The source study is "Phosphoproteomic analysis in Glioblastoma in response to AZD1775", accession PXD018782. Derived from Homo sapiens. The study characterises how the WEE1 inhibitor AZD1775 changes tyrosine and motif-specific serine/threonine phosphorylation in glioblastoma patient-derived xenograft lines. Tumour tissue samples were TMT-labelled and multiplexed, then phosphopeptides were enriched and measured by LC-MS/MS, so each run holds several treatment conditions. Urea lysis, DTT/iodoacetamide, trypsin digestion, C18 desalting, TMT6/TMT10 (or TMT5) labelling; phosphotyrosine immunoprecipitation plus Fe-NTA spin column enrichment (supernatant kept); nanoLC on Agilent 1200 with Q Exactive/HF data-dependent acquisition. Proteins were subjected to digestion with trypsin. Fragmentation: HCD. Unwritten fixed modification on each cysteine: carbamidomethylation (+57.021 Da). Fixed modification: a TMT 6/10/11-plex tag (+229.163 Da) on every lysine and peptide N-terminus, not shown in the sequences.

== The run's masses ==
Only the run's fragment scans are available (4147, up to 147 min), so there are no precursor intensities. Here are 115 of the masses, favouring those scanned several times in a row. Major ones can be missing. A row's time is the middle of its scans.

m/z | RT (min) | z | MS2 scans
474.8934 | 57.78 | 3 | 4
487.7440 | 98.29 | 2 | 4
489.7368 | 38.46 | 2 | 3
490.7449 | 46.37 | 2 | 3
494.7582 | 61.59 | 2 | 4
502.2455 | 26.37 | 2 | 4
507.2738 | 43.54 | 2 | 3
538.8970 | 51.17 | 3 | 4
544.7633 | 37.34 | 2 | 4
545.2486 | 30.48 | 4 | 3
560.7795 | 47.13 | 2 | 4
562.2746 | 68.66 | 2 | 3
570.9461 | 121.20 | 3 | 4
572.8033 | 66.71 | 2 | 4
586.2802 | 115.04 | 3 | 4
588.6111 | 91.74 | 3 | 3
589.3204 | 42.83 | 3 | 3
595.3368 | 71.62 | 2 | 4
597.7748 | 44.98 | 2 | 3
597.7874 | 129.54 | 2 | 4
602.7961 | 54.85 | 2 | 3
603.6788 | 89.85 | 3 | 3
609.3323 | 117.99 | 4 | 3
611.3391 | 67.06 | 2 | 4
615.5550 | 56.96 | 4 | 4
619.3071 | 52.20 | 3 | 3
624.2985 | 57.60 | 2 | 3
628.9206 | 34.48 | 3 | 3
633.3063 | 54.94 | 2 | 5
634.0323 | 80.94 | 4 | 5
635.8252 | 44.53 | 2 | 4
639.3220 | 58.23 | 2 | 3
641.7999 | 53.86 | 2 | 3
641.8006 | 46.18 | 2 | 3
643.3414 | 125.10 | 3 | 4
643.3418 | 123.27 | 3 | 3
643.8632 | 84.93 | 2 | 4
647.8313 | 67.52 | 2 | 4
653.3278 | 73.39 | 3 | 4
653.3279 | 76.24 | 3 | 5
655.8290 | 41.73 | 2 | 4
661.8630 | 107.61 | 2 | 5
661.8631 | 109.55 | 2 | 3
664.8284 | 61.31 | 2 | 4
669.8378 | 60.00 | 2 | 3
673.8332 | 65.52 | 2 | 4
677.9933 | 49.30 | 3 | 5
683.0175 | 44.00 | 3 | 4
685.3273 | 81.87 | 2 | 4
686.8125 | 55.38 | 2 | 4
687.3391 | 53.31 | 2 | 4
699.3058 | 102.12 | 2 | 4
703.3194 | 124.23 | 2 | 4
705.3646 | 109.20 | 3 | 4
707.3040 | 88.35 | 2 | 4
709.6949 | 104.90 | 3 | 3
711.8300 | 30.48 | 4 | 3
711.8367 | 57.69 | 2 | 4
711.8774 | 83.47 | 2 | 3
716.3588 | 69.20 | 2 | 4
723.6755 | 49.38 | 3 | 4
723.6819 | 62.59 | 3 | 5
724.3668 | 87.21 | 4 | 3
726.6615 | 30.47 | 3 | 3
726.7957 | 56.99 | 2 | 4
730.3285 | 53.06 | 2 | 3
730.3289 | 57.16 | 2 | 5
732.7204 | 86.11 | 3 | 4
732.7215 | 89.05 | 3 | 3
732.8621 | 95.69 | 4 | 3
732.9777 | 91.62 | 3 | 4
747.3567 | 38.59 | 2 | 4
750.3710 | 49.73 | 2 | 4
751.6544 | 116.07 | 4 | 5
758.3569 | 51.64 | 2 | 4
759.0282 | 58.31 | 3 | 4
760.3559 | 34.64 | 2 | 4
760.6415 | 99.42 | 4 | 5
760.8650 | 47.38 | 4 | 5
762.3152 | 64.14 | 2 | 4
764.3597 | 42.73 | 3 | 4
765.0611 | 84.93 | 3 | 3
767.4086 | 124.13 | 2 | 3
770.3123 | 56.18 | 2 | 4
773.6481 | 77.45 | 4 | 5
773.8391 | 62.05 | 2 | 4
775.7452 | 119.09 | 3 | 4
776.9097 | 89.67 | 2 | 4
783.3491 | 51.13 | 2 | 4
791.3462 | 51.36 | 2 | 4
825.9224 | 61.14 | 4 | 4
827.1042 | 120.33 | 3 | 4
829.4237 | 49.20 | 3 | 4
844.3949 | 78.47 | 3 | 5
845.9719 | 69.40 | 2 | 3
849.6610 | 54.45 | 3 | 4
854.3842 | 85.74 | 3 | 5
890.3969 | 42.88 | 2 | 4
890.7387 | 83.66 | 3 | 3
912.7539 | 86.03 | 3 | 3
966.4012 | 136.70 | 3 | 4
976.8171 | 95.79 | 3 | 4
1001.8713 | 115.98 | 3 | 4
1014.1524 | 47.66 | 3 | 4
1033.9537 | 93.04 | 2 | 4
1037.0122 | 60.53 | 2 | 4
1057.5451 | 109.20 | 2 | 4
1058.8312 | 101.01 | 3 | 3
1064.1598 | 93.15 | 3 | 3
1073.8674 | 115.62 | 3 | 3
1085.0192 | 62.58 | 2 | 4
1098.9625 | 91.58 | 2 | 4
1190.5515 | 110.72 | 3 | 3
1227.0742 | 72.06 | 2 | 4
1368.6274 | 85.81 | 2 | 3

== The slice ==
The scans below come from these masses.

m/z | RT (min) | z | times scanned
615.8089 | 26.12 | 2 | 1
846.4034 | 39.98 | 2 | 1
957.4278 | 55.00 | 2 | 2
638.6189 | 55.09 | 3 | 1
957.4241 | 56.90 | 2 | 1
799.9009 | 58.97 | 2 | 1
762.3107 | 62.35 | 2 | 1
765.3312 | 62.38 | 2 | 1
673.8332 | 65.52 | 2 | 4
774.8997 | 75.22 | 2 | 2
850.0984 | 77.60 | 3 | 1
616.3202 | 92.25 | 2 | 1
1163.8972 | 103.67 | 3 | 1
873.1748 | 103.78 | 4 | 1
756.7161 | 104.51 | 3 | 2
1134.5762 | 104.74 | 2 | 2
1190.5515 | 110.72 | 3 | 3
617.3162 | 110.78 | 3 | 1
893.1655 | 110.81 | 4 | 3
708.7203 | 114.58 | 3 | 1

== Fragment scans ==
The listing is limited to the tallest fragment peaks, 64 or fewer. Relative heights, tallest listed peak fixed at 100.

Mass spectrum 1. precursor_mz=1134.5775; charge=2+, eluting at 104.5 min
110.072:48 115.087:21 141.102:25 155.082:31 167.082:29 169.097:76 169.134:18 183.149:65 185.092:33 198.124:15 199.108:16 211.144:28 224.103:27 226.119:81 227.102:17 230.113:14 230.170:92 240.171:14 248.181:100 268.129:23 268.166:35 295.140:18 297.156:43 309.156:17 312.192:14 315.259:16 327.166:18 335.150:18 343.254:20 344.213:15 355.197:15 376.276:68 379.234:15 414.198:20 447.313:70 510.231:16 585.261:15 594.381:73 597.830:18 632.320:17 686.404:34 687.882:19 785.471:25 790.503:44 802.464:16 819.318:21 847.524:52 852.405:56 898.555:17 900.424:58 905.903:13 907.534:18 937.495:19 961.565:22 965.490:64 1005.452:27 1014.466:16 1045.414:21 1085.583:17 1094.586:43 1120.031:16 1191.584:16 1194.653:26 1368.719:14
Sequences that fit:
  ITNQVIY[+79.9663]LNPPIEECR (90%)
Assignments: 230.170 intact tag; 900.424 y7; 686.404 b4; 785.471 b5; 343.254 b1; 335.150 y2; 898.555 b6; 1085.583 p-H3PO4^2+; 315.259 a1; 1014.466 y8; 1368.719 b9

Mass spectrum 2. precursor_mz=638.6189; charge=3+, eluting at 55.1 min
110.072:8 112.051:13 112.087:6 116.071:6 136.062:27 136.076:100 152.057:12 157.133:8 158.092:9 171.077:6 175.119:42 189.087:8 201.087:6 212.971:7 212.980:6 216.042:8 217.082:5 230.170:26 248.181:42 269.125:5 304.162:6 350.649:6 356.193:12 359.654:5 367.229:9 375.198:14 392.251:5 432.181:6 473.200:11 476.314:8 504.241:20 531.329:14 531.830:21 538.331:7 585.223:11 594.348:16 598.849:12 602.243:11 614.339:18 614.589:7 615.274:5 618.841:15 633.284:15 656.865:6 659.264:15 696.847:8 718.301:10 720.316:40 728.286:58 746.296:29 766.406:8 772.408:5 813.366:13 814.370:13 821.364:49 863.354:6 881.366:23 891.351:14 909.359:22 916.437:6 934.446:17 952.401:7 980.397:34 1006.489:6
Sequences that fit:
  Y[+79.9663]EGSYALTSEEAER (99%)
Assignments: 136.076 Imm-Y; 728.286 b4-H2O; 821.364 y7; 175.119 y1; 720.316 y6; 980.397 b6; 746.296 b4; 230.170 intact tag; 881.366 a5; 909.359 b5; 504.241 y4; 934.446 y8; 659.264 b3; 633.284 y5; 375.198 y3; 891.351 b5-H2O; 473.200 b1; 602.243 b2; 718.301 a4; 158.092 y1-NH3; 216.042 Imm-Y(ph); 189.087 internal-TS; 952.401 a6; 112.087 Imm-R-NH3; 201.087 internal-EA; 916.437 y8-H2O; 304.162 y2; 171.077 internal-TS-H2O; 217.082 internal-SE; 615.274 y5-H2O

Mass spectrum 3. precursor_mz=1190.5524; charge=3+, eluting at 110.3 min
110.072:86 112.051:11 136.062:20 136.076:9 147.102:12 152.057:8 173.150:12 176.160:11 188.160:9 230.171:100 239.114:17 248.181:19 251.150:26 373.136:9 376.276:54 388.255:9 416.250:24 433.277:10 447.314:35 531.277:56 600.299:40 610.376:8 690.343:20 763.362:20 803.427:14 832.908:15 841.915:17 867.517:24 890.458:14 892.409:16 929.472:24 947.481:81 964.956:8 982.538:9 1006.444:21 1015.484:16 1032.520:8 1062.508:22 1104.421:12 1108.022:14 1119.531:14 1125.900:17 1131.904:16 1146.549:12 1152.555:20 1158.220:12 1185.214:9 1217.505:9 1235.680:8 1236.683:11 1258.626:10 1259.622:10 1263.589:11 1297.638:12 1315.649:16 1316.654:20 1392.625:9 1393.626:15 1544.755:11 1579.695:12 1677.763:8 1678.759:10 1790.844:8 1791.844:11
Sequences that fit:
  WDS[+79.9663]YENLSADGEVLHTQGPVDGSLY[+79.9663]AK (99%)
Assignments: 230.171 intact tag; 110.072 Imm-H; 947.481 y6; 531.277 b2; 376.276 y1; 600.299 b3-H3PO4; 447.314 y2; 251.150 internal-LH; 929.472 y6-H2O; 416.250 b1; 1062.508 y7; 1006.444 b6-H3PO4; 763.362 b4-H3PO4; 690.343 y3; 1316.654 y10 M+1; 239.114 internal-HT; 1315.649 y10; 892.409 b5-H3PO4; 1119.531 b7-H3PO4; 803.427 y4; 890.458 y5; 1297.638 y10-H2O; 1104.421 b6; 1544.755 y12; 1791.844 b14-H3PO4 M+1; 1259.622 y9 M+1; 1258.626 y9; 1678.759 b13-H3PO4 M+1; 373.136 internal-ADGE; 1217.505 b7; 1392.625 b10-H3PO4; 136.076 Imm-Y; 388.255 a1; 1790.844 b14-H3PO4; 1677.763 b13-H3PO4

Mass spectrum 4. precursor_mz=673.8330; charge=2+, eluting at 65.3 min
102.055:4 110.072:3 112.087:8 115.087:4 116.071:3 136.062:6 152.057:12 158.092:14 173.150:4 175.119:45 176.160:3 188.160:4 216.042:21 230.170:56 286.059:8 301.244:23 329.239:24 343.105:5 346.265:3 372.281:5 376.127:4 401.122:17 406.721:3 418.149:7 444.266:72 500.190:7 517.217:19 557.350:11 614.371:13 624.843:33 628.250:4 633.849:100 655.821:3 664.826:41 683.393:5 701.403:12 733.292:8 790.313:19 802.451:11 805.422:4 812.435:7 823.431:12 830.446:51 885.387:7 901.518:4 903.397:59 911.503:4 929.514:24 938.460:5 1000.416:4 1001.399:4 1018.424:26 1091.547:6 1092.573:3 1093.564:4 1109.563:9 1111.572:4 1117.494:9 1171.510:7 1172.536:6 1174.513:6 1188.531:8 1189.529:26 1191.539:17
Sequences that fit:
  VDLGSEVY[+79.9663]R (99%)
Assignments: 444.266 b2; 903.397 y7; 230.170 intact tag; 830.446 b6; 175.119 y1; 664.826 p-H2O^2+; 624.843 p-H3PO4^2+; 1018.424 y8; 329.239 b1; 929.514 b7; 301.244 a1; 216.042 Imm-Y(ph); 517.217 y3; 790.313 y6; 401.122 y2-NH3; 158.092 y1-NH3; 614.371 b4; 701.403 b5; 802.451 a6; 557.350 b3; 733.292 y5; 112.087 Imm-R-NH3; 500.190 y3-NH3; 812.435 b6-H2O; 418.149 y2; 885.387 y7-H2O; 1172.536 b8; 683.393 b5-H2O; 343.105 internal-VY[+79.9663]; 1000.416 y8-H2O; 628.250 y4-H2O; 1001.399 y8-NH3; 102.055 Imm-E; 901.518 a7; 911.503 b7-H2O

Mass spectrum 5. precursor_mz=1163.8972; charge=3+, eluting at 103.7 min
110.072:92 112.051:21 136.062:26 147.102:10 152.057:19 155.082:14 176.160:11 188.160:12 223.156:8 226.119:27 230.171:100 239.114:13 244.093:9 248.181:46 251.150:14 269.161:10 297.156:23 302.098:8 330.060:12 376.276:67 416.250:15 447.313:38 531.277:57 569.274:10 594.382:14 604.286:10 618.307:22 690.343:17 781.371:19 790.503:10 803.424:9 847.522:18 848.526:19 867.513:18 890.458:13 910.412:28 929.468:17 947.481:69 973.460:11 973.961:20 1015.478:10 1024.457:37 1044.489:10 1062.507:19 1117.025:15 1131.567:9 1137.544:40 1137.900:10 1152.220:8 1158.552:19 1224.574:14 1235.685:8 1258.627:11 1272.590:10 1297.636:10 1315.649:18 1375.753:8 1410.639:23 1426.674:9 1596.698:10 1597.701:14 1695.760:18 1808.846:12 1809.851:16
Compared with scan 3, this peptide measures about 79.97 Da lighter. The peaks in common include that scan's y2, y3, y4, y5, y6, y7, y9 and y10. Shifted by that mass: that scan's b6 to 1024.457, b7 to 1137.544.
Sequences that fit:
  WDSYENLSADGEVLHTQGPVDGSLY[+79.9663]AK (99%)
Assignments: 230.171 intact tag; 110.072 Imm-H; 947.481 y6; 376.276 y1; 531.277 b2; 1137.544 b7; 447.313 y2; 1024.457 b6; 910.412 b5; 1410.639 b10; 618.307 b3; 973.961 b15^2+ M+1; 781.371 b4; 1062.507 y7; 1315.649 y10; 1695.760 b13; 929.468 y6-H2O; 690.343 y3; 1809.851 b14 M+1; 416.250 b1; 1224.574 b8; 251.150 internal-LH; 1597.701 b12 M+1; 155.082 internal-GP; 890.458 y5; 239.114 internal-HT; 1808.846 b14; 973.460 b15^2+; 1258.627 y9; 1015.478 b16-NH3^2+; 1297.636 y10-H2O; 1596.698 b12; 1044.489 y7-H2O; 1426.674 y11-NH3; 244.093 internal-EN; 803.424 y4; 223.156 internal-LH-CO; 302.098 internal-DGE

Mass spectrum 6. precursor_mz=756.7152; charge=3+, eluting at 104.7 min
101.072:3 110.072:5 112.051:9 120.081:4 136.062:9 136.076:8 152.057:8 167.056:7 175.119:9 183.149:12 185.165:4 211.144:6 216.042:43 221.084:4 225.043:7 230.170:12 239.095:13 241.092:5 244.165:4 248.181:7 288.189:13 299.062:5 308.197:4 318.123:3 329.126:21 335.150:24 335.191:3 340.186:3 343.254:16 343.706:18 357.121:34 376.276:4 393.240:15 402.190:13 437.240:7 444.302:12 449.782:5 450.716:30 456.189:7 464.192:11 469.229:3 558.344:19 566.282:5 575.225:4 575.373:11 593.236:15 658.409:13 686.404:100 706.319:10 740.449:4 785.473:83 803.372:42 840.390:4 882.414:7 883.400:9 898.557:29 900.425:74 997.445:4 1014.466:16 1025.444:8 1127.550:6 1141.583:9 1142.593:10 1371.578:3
The same neutral mass as scan 1, at another charge and at about the same time. Shared peaks include scan 1's b1, b4, b5, b6, y2, y7 and y8.
Sequences that fit:
  ITNQVIY[+79.9663]LNPPIEECR (99%)
Assignments: 686.404 b4; 785.473 b5; 900.425 y7; 216.042 Imm-Y(ph); 803.372 y6; 357.121 internal-IY[+79.9663]; 450.716 y7^2+; 898.557 b6; 335.150 y2; 329.126 internal-IY[+79.9663]-CO; 558.344 b3; 343.254 b1; 1014.466 y8; 593.236 y4; 658.409 a4; 402.190 y6^2+; 230.170 intact tag; 444.302 b2; 183.149 internal-PI-CO; 464.192 y3; 706.319 y5; 1142.593 b7 M+1; 175.119 y1; 883.400 y7-NH3; 1141.583 b7; 136.076 Imm-Y; 882.414 y7-H2O; 437.240 internal-PPIE; 456.189 internal-VIY[+79.9663]; 211.144 internal-PI; 1127.550 y9; 566.282 internal-PPIEE; 575.225 y4-H2O; 308.197 internal-PPI; 997.445 y8-NH3; 101.072 Imm-Q; 318.123 y2-NH3; 340.186 internal-PIE; 469.229 internal-PIEE

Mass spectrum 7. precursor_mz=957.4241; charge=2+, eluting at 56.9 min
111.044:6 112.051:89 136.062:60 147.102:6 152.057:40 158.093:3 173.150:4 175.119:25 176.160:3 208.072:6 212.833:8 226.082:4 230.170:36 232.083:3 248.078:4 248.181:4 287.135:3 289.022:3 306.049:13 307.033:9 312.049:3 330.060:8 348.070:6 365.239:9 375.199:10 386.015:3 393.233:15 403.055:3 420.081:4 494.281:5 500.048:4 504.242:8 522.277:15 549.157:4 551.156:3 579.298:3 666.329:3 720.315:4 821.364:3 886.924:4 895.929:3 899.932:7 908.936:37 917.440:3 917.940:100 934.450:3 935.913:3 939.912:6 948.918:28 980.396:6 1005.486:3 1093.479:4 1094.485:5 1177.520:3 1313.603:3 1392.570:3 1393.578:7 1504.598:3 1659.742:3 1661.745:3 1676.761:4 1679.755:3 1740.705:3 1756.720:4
The same neutral mass as scan 2, at another charge, but 2 min later. A modification may sit on another residue here, which would move the fragments between the two sites. Shared peaks include that scan's b6, y1, y3, y4, y6, y7 and y8.
Sequences that fit:
  YEGSY[+79.9663]ALTSEEAER (99%)
Assignments: 230.170 intact tag; 948.918 p-NH3^2+; 175.119 y1; 393.233 b1; 522.277 b2; 375.199 y3; 365.239 a1; 504.242 y4; 980.396 b6; 494.281 a2; 1094.485 b7 M+1; 1093.479 b7; 720.315 y6; 579.298 b3; 158.093 y1-NH3; 1005.486 y9; 1392.570 y12; 666.329 b4; 821.364 y7; 1504.598 y13-NH3; 934.450 y8; 287.135 y2-NH3

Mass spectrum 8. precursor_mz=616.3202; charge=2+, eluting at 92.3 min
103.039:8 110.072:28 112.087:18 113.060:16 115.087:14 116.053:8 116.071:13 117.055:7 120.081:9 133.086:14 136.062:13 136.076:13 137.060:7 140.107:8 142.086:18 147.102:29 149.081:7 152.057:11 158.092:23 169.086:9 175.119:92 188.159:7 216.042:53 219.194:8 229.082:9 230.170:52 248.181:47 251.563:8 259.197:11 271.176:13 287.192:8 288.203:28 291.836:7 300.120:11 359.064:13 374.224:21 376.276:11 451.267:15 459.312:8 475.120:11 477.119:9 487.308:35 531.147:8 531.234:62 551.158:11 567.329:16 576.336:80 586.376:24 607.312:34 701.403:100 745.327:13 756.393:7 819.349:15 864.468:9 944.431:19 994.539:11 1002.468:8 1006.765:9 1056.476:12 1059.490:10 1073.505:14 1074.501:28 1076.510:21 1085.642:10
Sequences that fit:
  GSLVDY[+79.9663]LR (99%)
Assignments: 701.403 b5; 175.119 y1; 531.234 y3; 216.042 Imm-Y(ph); 230.170 intact tag; 487.308 b3; 607.312 p-H2O^2+; 288.203 y2; 586.376 b4; 158.092 y1-NH3; 374.224 b2; 944.431 b6; 112.087 Imm-R-NH3; 567.329 p-H3PO4^2+; 359.064 internal-DY[+79.9663]; 136.076 Imm-Y; 271.176 y2-NH3; 745.327 y5; 259.197 a1; 459.312 a3; 287.192 b1

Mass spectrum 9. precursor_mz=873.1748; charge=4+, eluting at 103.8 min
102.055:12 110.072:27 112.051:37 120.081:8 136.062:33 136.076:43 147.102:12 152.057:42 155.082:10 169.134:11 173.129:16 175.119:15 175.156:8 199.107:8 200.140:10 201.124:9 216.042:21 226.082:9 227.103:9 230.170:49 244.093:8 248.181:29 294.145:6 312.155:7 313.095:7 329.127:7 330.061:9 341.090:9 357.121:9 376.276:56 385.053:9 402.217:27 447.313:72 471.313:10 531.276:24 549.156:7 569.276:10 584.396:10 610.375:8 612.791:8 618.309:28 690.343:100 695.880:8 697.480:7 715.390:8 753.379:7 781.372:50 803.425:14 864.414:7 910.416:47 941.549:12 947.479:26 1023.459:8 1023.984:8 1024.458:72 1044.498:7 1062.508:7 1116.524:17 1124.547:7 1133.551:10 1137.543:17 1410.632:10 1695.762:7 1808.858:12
Same neutral mass as scan 5, in a different charge state and at about the same time. Recurring here: scan 5's b13, b14, y1, y2, y3, y4, y6 and y7.
Sequences that fit:
  WDSYENLSADGEVLHTQGPVDGSLY[+79.9663]AK (99%)
Assignments: 690.343 y3; 447.313 y2; 1024.458 b6; 376.276 y1; 781.372 b4; 230.170 intact tag; 910.416 b5; 136.076 Imm-Y; 618.309 b3; 110.072 Imm-H; 402.217 y4^2+; 947.479 y6; 531.276 b2; 216.042 Imm-Y(ph); 1137.543 b7; 1116.524 b18^2+; 173.129 internal-LS-CO; 803.425 y4; 1808.858 b14; 102.055 Imm-E; 1410.632 b10; 155.082 internal-GP; 1133.551 y19^2+; 226.082 internal-EN-H2O; 201.124 internal-LS; 357.121 internal-LY[+79.9663]; 244.093 internal-EN; 1023.984 b16^2+; 753.379 a4; 1695.762 b13; 1044.498 y7-H2O; 1062.508 y7; 312.155 internal-PVD; 1124.547 y19-H2O^2+; 329.127 internal-LY[+79.9663]-CO

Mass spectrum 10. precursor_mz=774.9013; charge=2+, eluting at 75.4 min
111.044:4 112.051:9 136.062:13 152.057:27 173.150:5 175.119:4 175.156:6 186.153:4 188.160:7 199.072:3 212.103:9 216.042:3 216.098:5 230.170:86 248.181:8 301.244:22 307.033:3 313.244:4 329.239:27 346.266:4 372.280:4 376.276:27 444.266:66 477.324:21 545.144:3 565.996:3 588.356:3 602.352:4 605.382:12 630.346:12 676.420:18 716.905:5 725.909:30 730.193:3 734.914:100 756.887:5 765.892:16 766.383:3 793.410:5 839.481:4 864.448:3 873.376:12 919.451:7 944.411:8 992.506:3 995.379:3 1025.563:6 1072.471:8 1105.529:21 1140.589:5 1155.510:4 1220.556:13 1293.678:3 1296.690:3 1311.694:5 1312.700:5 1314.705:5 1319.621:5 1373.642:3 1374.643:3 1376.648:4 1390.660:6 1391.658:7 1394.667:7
Sequences that fit:
  VDWY[+79.9663]AQTK (99%)
Assignments: 230.170 intact tag; 444.266 b2; 725.909 p-H3PO4^2+; 329.239 b1; 376.276 y1; 301.244 a1; 1105.529 y6; 477.324 y2; 676.420 y4; 765.892 p-H2O^2+; 1220.556 y7; 605.382 y3; 630.346 b3; 873.376 b4; 944.411 b5; 1072.471 b6; 919.451 y5; 602.352 a3; 1155.510 b7-H2O; 766.383 p-NH3^2+; 216.042 Imm-Y(ph); 588.356 y3-NH3; 545.144 internal-DWY[+79.9663]

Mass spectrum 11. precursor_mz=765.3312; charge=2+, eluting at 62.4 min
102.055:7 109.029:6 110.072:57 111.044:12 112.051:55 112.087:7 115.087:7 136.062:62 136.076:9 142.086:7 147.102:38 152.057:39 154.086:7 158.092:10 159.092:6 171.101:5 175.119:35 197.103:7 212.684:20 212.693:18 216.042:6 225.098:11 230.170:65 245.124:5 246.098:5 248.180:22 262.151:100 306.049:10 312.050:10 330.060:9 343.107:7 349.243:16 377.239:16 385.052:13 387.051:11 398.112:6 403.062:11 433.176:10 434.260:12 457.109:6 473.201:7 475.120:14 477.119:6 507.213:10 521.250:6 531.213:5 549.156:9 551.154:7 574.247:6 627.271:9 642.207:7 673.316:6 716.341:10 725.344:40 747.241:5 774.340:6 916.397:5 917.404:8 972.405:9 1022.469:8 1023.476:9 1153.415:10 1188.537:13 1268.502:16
Sequences that fit:
  FGPY[+79.9663]ESYDSR (99%)
Assignments: 262.151 y2; 230.170 intact tag; 175.119 y1; 377.239 b1; 349.243 a1; 1268.502 b8; 434.260 b2; 1153.415 y9; 716.341 p-H3PO4^2+; 158.092 y1-NH3; 972.405 b6-H2O; 136.076 Imm-Y; 627.271 y5; 112.087 Imm-R-NH3; 102.055 Imm-E; 216.042 Imm-Y(ph); 774.340 b4; 398.112 internal-GPY[+79.9663]; 245.124 y2-NH3

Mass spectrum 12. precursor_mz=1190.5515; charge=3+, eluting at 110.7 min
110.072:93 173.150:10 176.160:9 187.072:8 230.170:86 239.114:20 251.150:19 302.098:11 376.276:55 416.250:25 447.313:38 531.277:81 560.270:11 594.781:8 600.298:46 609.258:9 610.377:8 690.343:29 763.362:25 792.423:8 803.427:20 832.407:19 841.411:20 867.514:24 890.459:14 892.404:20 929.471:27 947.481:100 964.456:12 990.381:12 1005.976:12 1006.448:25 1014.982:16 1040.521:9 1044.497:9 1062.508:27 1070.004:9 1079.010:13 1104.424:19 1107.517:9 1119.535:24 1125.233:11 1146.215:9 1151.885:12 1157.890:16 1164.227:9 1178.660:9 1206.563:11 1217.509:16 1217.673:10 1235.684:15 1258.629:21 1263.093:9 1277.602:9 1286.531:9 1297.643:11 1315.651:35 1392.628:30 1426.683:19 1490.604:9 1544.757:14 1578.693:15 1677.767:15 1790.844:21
The same precursor as scan 3 and at about the same time. The peaks in common include that scan's y3, y4, y5, y6, y7, y9, y10 and y12.
Sequences that fit:
  WDS[+79.9663]YENLSADGEVLHTQGPVDGSLY[+79.9663]AK (99%)
Assignments: 947.481 y6; 110.072 Imm-H; 230.170 intact tag; 531.277 b2; 376.276 y1; 600.298 b3-H3PO4; 447.313 y2; 1315.651 y10; 1392.628 b10-H3PO4; 690.343 y3; 929.471 y6-H2O; 1062.508 y7; 1006.448 b6-H3PO4; 416.250 b1; 763.362 b4-H3PO4; 1119.535 b7-H3PO4; 1258.629 y9; 1790.844 b14-H3PO4; 841.411 y13^2+; 892.404 b5-H3PO4; 239.114 internal-HT; 803.427 y4; 1426.683 y11-NH3; 1104.424 b6; 832.407 y13-H2O^2+; 251.150 internal-LH; 1217.509 b7; 1014.982 b16-H3PO4^2+; 1157.890 p-H3PO4^3+; 1677.767 b13-H3PO4; 1578.693 b12-H3PO4; 1544.757 y12; 890.459 y5; 1079.010 b17-H3PO4^2+; 964.456 b15-H3PO4^2+; 990.381 b5; 1206.563 b8-H3PO4; 1297.643 y10-H2O; 302.098 internal-DGE; 1107.517 b18-H3PO4^2+; 1040.521 y17^2+; 1263.093 b21-H3PO4^2+; 1490.604 b10; 1277.602 b9-H3PO4; 1044.497 y7-H2O; 1286.531 b8-H2O; 187.072 internal-AD

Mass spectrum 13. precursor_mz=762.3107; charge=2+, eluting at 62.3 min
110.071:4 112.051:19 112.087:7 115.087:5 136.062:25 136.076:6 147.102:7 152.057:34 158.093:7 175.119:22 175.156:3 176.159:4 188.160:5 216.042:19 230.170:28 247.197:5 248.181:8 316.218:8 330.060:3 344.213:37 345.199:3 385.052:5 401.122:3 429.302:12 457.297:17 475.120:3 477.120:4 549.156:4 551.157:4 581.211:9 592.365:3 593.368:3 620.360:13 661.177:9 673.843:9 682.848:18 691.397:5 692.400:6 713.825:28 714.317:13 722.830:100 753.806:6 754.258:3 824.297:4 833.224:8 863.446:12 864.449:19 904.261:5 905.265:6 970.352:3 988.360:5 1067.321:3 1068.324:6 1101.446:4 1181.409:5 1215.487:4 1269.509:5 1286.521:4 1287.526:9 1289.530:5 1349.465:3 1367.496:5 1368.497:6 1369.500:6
Sequences that fit:
  NLYAGDY[+79.9663]Y[+79.9663]R (99%)
Assignments: 344.213 b1; 230.170 intact tag; 175.119 y1; 216.042 Imm-Y(ph); 457.297 b2; 620.360 b3; 863.446 b6; 429.302 a2; 661.177 y3; 316.218 a1; 833.224 y5; 158.093 y1-NH3; 112.087 Imm-R-NH3; 136.076 Imm-Y; 905.265 y6 M+1; 904.261 y6; 691.397 b4; 401.122 y2-NH3; 1067.321 y7; 592.365 a3

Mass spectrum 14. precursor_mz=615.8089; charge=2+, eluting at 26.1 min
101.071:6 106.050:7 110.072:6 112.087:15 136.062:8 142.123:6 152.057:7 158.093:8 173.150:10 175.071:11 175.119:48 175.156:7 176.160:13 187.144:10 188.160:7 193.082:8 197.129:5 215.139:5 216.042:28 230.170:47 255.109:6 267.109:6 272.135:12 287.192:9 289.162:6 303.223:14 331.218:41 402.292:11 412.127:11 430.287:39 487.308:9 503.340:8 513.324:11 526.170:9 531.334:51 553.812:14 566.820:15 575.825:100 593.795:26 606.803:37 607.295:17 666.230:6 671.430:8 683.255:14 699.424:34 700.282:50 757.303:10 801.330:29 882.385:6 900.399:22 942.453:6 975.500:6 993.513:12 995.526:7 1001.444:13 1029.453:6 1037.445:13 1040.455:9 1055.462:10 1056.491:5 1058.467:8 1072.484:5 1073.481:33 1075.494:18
Sequences that fit:
  TVTPAY[+79.9663]NR (99%)
Assignments: 531.334 b3; 700.282 y5; 175.119 y1; 230.170 intact tag; 331.218 b1; 430.287 b2; 606.803 p-H2O^2+; 699.424 b5; 801.330 y6; 216.042 Imm-Y(ph); 900.399 y7; 607.295 p-NH3^2+; 566.820 p-H3PO4^2+; 112.087 Imm-R-NH3; 303.223 a1; 683.255 y5-NH3; 272.135 y2-NH3; 412.127 internal-PAY[+79.9663]; 513.324 b3-H2O; 402.292 a2; 526.170 internal-PAY[+79.9663]N; 158.093 y1-NH3; 503.340 a3; 671.430 a5; 942.453 b6; 289.162 y2; 882.385 y7-H2O; 1056.491 b7

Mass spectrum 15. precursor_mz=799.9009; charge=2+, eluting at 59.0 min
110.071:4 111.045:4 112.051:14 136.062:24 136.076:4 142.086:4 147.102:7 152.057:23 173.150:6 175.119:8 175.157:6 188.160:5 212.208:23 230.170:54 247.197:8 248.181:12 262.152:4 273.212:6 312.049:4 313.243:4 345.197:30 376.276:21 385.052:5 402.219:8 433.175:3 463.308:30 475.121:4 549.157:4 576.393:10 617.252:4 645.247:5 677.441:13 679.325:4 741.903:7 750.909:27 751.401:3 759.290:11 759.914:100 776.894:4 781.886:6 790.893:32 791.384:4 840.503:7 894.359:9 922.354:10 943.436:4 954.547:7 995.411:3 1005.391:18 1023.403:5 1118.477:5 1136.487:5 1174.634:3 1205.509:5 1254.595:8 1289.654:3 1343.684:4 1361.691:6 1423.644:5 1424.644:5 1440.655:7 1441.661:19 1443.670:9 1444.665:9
Sequences that fit:
  DGY[+79.9663]NYTLSK (99%)
Assignments: 230.170 intact tag; 790.893 p-H2O^2+; 463.308 y2; 345.197 b1; 750.909 p-H3PO4^2+; 376.276 y1; 1005.391 b6-H2O; 677.441 y4; 759.290 b4; 922.354 b5; 576.393 y3; 894.359 a5; 402.219 b2; 1254.595 y8; 954.547 y6; 840.503 y5; 1023.403 b6; 645.247 b3; 1205.509 b8-H2O; 1136.487 b7; 1118.477 b7-H2O; 791.384 p-NH3^2+; 136.076 Imm-Y; 617.252 a3; 995.411 a6

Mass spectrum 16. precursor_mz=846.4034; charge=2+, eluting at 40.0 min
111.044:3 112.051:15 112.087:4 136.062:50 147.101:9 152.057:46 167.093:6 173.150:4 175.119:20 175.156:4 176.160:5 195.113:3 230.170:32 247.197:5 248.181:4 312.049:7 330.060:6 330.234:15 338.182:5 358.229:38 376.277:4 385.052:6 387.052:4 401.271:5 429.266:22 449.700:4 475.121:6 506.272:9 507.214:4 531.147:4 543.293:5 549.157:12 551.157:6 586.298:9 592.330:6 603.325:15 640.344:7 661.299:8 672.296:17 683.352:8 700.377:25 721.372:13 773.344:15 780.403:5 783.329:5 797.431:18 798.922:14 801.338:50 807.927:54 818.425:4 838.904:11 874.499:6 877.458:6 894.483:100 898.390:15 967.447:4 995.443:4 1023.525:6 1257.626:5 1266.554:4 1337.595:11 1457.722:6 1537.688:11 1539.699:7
Sequences that fit: no confident match

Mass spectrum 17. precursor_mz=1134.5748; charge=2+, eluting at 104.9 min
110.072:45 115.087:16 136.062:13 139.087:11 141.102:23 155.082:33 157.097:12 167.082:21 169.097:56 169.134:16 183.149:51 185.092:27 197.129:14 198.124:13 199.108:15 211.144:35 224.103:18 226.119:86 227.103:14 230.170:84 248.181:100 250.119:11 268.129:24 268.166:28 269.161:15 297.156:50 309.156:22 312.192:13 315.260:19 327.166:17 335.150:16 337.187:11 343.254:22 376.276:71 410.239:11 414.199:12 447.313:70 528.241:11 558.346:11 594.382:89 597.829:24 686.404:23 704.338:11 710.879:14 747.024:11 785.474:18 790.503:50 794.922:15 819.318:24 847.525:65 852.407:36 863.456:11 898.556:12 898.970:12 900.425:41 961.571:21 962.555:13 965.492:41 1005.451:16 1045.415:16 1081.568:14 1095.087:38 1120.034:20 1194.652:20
The same precursor as scan 1 and at about the same time. Recurring here: that scan's b1, b4, b5, b6, y2 and y7.
Sequences that fit:
  ITNQVIY[+79.9663]LNPPIEECR (90%)
Assignments: 230.170 intact tag; 900.425 y7; 686.404 b4; 343.254 b1; 315.260 a1; 785.474 b5; 335.150 y2; 898.556 b6; 558.346 b3

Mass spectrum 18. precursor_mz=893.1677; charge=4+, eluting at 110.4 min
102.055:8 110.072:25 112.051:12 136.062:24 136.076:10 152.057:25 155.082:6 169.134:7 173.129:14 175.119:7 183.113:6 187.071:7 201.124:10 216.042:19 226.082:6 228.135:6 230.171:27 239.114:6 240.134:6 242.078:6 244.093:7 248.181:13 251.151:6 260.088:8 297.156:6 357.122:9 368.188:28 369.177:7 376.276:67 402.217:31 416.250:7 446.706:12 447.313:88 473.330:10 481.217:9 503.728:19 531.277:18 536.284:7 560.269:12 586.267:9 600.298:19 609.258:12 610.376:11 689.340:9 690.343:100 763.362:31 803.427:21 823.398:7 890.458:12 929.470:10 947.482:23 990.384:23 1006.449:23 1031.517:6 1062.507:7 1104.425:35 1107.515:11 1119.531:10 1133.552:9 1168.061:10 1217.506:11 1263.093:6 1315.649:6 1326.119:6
Same neutral mass as scan 3, in a different charge state and at about the same time. Recurring here: scan 3's y1, y2, y3, y4, y5, y6, y7 and y10.
Sequences that fit:
  WDS[+79.9663]YENLSADGEVLHTQGPVDGSLY[+79.9663]AK (99%)
Assignments: 690.343 y3; 447.313 y2; 376.276 y1; 1104.425 b6; 402.217 y4^2+; 763.362 b4-H3PO4; 230.171 intact tag; 110.072 Imm-H; 990.384 b5; 1006.449 b6-H3PO4; 947.482 y6; 803.427 y4; 600.298 b3-H3PO4; 216.042 Imm-Y(ph); 531.277 b2; 173.129 internal-LS-CO; 890.458 y5; 1217.506 b7; 1107.515 b18-H3PO4^2+; 929.470 y6-H2O; 136.076 Imm-Y; 1119.531 b7-H3PO4; 201.124 internal-LS; 1168.061 y20-H2O^2+; 1133.552 y19^2+; 357.122 internal-LY[+79.9663]; 102.055 Imm-E; 260.088 internal-DGS; 369.177 internal-GPVD; 187.071 internal-AD; 1062.507 y7; 244.093 internal-EN; 416.250 b1; 155.082 internal-GP; 226.082 internal-EN-H2O; 1031.517 y17-H2O^2+; 251.151 internal-LH; 1263.093 b21-H3PO4^2+; 239.114 internal-HT; 1315.649 y10; 183.113 internal-LS-H2O; 242.078 internal-DGS-H2O; 228.135 internal-NL

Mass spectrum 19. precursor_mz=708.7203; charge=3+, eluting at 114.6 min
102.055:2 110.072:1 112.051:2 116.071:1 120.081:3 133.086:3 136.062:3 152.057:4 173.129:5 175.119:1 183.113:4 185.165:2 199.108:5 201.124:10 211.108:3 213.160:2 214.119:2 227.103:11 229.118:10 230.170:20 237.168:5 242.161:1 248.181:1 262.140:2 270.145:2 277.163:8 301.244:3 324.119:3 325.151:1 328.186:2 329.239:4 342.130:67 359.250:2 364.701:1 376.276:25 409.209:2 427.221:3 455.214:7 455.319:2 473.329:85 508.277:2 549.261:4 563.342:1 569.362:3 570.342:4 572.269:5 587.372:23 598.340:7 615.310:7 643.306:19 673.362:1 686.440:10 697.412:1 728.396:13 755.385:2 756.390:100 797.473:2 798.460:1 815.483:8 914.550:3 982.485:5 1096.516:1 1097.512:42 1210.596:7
Sequences that fit:
  VY[+79.9663]ALPEDLVEVNPK (99%)
Assignments: 756.390 b4; 473.329 y2; 342.130 internal-PED; 1097.512 b7; 376.276 y1; 587.372 y3; 230.170 intact tag; 643.306 b3; 728.396 a4; 227.103 internal-PE; 229.118 internal-DL; 686.440 y4; 201.124 internal-DL-CO; 815.483 y5; 455.214 internal-LPED; 1210.596 b8; 615.310 a3; 237.168 y2^2+; 572.269 b2; 199.108 internal-PE-CO; 982.485 b6; 329.239 b1; 570.342 y3-NH3; 324.119 internal-PED-H2O; 569.362 y3-H2O; 914.550 y6; 301.244 a1; 213.160 internal-LV; 185.165 internal-LV-CO; 797.473 y5-H2O; 102.055 Imm-E; 214.119 internal-VN; 359.250 y1-NH3; 455.319 y2-H2O; 328.186 internal-DLV; 798.460 y5-NH3

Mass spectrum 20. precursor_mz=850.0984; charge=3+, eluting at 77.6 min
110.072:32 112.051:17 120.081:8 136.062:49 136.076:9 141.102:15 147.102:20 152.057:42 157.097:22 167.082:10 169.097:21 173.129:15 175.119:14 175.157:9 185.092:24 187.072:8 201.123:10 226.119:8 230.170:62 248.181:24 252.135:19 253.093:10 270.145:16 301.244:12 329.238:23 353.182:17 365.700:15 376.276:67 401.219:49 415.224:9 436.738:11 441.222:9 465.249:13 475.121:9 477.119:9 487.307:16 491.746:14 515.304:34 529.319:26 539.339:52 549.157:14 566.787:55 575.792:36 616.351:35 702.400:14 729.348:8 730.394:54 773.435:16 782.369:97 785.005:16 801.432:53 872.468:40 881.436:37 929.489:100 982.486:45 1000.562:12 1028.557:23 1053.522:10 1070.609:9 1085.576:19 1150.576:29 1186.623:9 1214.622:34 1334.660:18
Sequences that fit:
  VSAENAAGVGEPSPATVY[+79.9663]YK (99%)
Assignments: 929.489 b8; 782.369 y3; 376.276 y1; 230.170 intact tag; 566.787 y7-H2O^2+; 730.394 b5; 801.432 b6; 539.339 y2; 982.486 y5; 872.468 b7; 881.436 y4; 575.792 y7^2+; 616.351 b4; 1214.622 b11; 1150.576 y7; 185.092 internal-PS; 1028.557 b9; 329.238 b1; 157.097 internal-GV; 169.097 internal-PA; 252.135 internal-PAT-H2O; 1085.576 b10; 1334.660 y9; 353.182 internal-PSPA; 487.307 b3; 773.435 a6; 270.145 internal-PAT; 141.102 internal-PA-CO; 173.129 internal-TV-CO; 491.746 y5^2+; 702.400 a5; 301.244 a1; 1000.562 a9; 167.082 internal-PS-H2O; 201.123 internal-TV; 1053.522 y6; 1186.623 a11; 136.076 Imm-Y; 441.222 y4^2+; 187.072 internal-GE

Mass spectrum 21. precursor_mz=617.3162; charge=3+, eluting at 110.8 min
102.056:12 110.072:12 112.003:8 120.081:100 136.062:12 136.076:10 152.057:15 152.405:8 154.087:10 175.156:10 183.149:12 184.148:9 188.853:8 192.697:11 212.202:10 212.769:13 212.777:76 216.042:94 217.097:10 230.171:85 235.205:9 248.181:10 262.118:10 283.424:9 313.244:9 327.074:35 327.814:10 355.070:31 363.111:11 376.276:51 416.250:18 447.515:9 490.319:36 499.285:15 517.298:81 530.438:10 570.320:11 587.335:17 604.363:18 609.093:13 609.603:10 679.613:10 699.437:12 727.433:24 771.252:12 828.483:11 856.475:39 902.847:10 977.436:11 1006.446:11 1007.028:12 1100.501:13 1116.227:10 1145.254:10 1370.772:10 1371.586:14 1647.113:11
Sequences that fit:
  WTPIEY[+79.9663]FNNK (99%)
Assignments: 120.081 Imm-F; 216.042 Imm-Y(ph); 230.171 intact tag; 517.298 b2; 376.276 y1; 856.475 b5; 490.319 y2; 727.433 b4; 604.363 y3; 416.250 b1; 587.335 y3-NH3; 499.285 b2-H2O; 102.056 Imm-E; 699.437 a4; 977.436 y5-NH3; 828.483 a5; 136.076 Imm-Y

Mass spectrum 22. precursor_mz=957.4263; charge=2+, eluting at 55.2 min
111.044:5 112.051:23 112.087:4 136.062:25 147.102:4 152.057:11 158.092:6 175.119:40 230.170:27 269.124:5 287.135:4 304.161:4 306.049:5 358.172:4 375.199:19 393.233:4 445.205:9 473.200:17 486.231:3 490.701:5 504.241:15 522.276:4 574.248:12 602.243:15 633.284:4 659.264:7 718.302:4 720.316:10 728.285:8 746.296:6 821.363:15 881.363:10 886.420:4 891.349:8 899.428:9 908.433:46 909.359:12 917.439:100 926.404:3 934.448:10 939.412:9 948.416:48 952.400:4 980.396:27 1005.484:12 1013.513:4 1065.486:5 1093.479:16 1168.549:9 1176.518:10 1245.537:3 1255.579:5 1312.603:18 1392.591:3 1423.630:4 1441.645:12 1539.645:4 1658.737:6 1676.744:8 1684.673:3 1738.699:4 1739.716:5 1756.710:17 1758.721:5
Same neutral mass as scan 2, in a different charge state and at about the same time. The peaks in common include scan 2's y1, y2, y3, y4, y5, y6, y7 and y8.
Sequences that fit:
  Y[+79.9663]EGSYALTSEEAER (99%)
Assignments: 948.416 p-H2O^2+; 908.433 p-H3PO4^2+; 175.119 y1; 980.396 b6; 230.170 intact tag; 375.199 y3; 1312.603 y12; 473.200 b1; 1093.479 b7; 602.243 b2; 504.241 y4; 821.363 y7; 574.248 a2; 1005.484 y9; 1441.645 y13; 909.359 b5; 934.448 y8; 720.316 y6; 881.363 a5; 1176.518 b8-H2O; 1168.549 y10; 445.205 a1; 891.349 b5-H2O; 728.285 b4-H2O; 659.264 b3; 158.092 y1-NH3; 746.296 b4; 1065.486 a7; 1255.579 y11; 1739.716 b13; 633.284 y5; 1539.645 b11; 718.302 a4; 112.087 Imm-R-NH3; 287.135 y2-NH3; 304.161 y2; 952.400 a6; 358.172 y3-NH3; 1423.630 y13-H2O; 486.231 y4-H2O; 1392.591 b10-H2O

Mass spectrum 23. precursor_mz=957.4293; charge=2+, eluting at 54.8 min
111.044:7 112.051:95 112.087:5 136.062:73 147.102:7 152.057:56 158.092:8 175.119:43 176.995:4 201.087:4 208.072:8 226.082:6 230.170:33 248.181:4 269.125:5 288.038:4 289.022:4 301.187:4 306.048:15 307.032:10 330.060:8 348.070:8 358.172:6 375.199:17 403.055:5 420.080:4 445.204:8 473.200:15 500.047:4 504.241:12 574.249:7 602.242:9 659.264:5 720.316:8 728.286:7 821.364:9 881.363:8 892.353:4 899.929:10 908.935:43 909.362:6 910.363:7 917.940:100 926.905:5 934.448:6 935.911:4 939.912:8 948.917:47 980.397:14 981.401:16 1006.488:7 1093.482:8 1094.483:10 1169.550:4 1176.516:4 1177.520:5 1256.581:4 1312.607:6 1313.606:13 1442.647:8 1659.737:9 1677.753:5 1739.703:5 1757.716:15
Same precursor as scan 22 and at about the same time. Recurring here: that scan's b7, y1, y3, y4, y6, y7, y8 and y12.
Sequences that fit:
  Y[+79.9663]EGSYALTSEEAER (99%)
Assignments: 948.917 p-NH3^2+; 175.119 y1; 230.170 intact tag; 375.199 y3; 981.401 b6 M+1; 473.200 b1; 980.397 b6; 504.241 y4; 1094.483 b7 M+1; 602.242 b2; 821.364 y7; 1093.482 b7; 881.363 a5; 720.316 y6; 158.092 y1-NH3; 445.204 a1; 574.249 a2; 728.286 b4-H2O; 934.448 y8; 358.172 y3-NH3; 909.362 b5; 1312.607 y12; 1177.520 b8-H2O M+1; 659.264 b3; 112.087 Imm-R-NH3; 1176.516 b8-H2O

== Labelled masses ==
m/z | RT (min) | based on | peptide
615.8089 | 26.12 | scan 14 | TVTPAY[+79.9663]NR
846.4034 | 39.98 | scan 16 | unlabelled
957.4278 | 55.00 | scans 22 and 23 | Y[+79.9663]EGSYALTSEEAER
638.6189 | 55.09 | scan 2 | Y[+79.9663]EGSYALTSEEAER
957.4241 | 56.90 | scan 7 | YEGSY[+79.9663]ALTSEEAER
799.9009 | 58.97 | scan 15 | DGY[+79.9663]NYTLSK
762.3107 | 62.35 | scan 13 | NLYAGDY[+79.9663]Y[+79.9663]R
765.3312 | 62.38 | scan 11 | FGPY[+79.9663]ESYDSR
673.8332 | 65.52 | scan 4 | VDLGSEVY[+79.9663]R
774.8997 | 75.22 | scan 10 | VDWY[+79.9663]AQTK
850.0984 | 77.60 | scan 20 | VSAENAAGVGEPSPATVY[+79.9663]YK
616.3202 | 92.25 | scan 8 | GSLVDY[+79.9663]LR
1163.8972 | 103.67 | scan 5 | WDSYENLSADGEVLHTQGPVDGSLY[+79.9663]AK
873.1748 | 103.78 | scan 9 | WDSYENLSADGEVLHTQGPVDGSLY[+79.9663]AK
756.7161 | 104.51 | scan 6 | ITNQVIY[+79.9663]LNPPIEECR
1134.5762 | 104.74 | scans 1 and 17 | ITNQVIY[+79.9663]LNPPIEECR
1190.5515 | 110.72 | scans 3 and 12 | WDS[+79.9663]YENLSADGEVLHTQGPVDGSLY[+79.9663]AK
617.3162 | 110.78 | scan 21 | WTPIEY[+79.9663]FNNK
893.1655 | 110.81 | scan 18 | WDS[+79.9663]YENLSADGEVLHTQGPVDGSLY[+79.9663]AK
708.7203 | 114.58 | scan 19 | VY[+79.9663]ALPEDLVEVNPK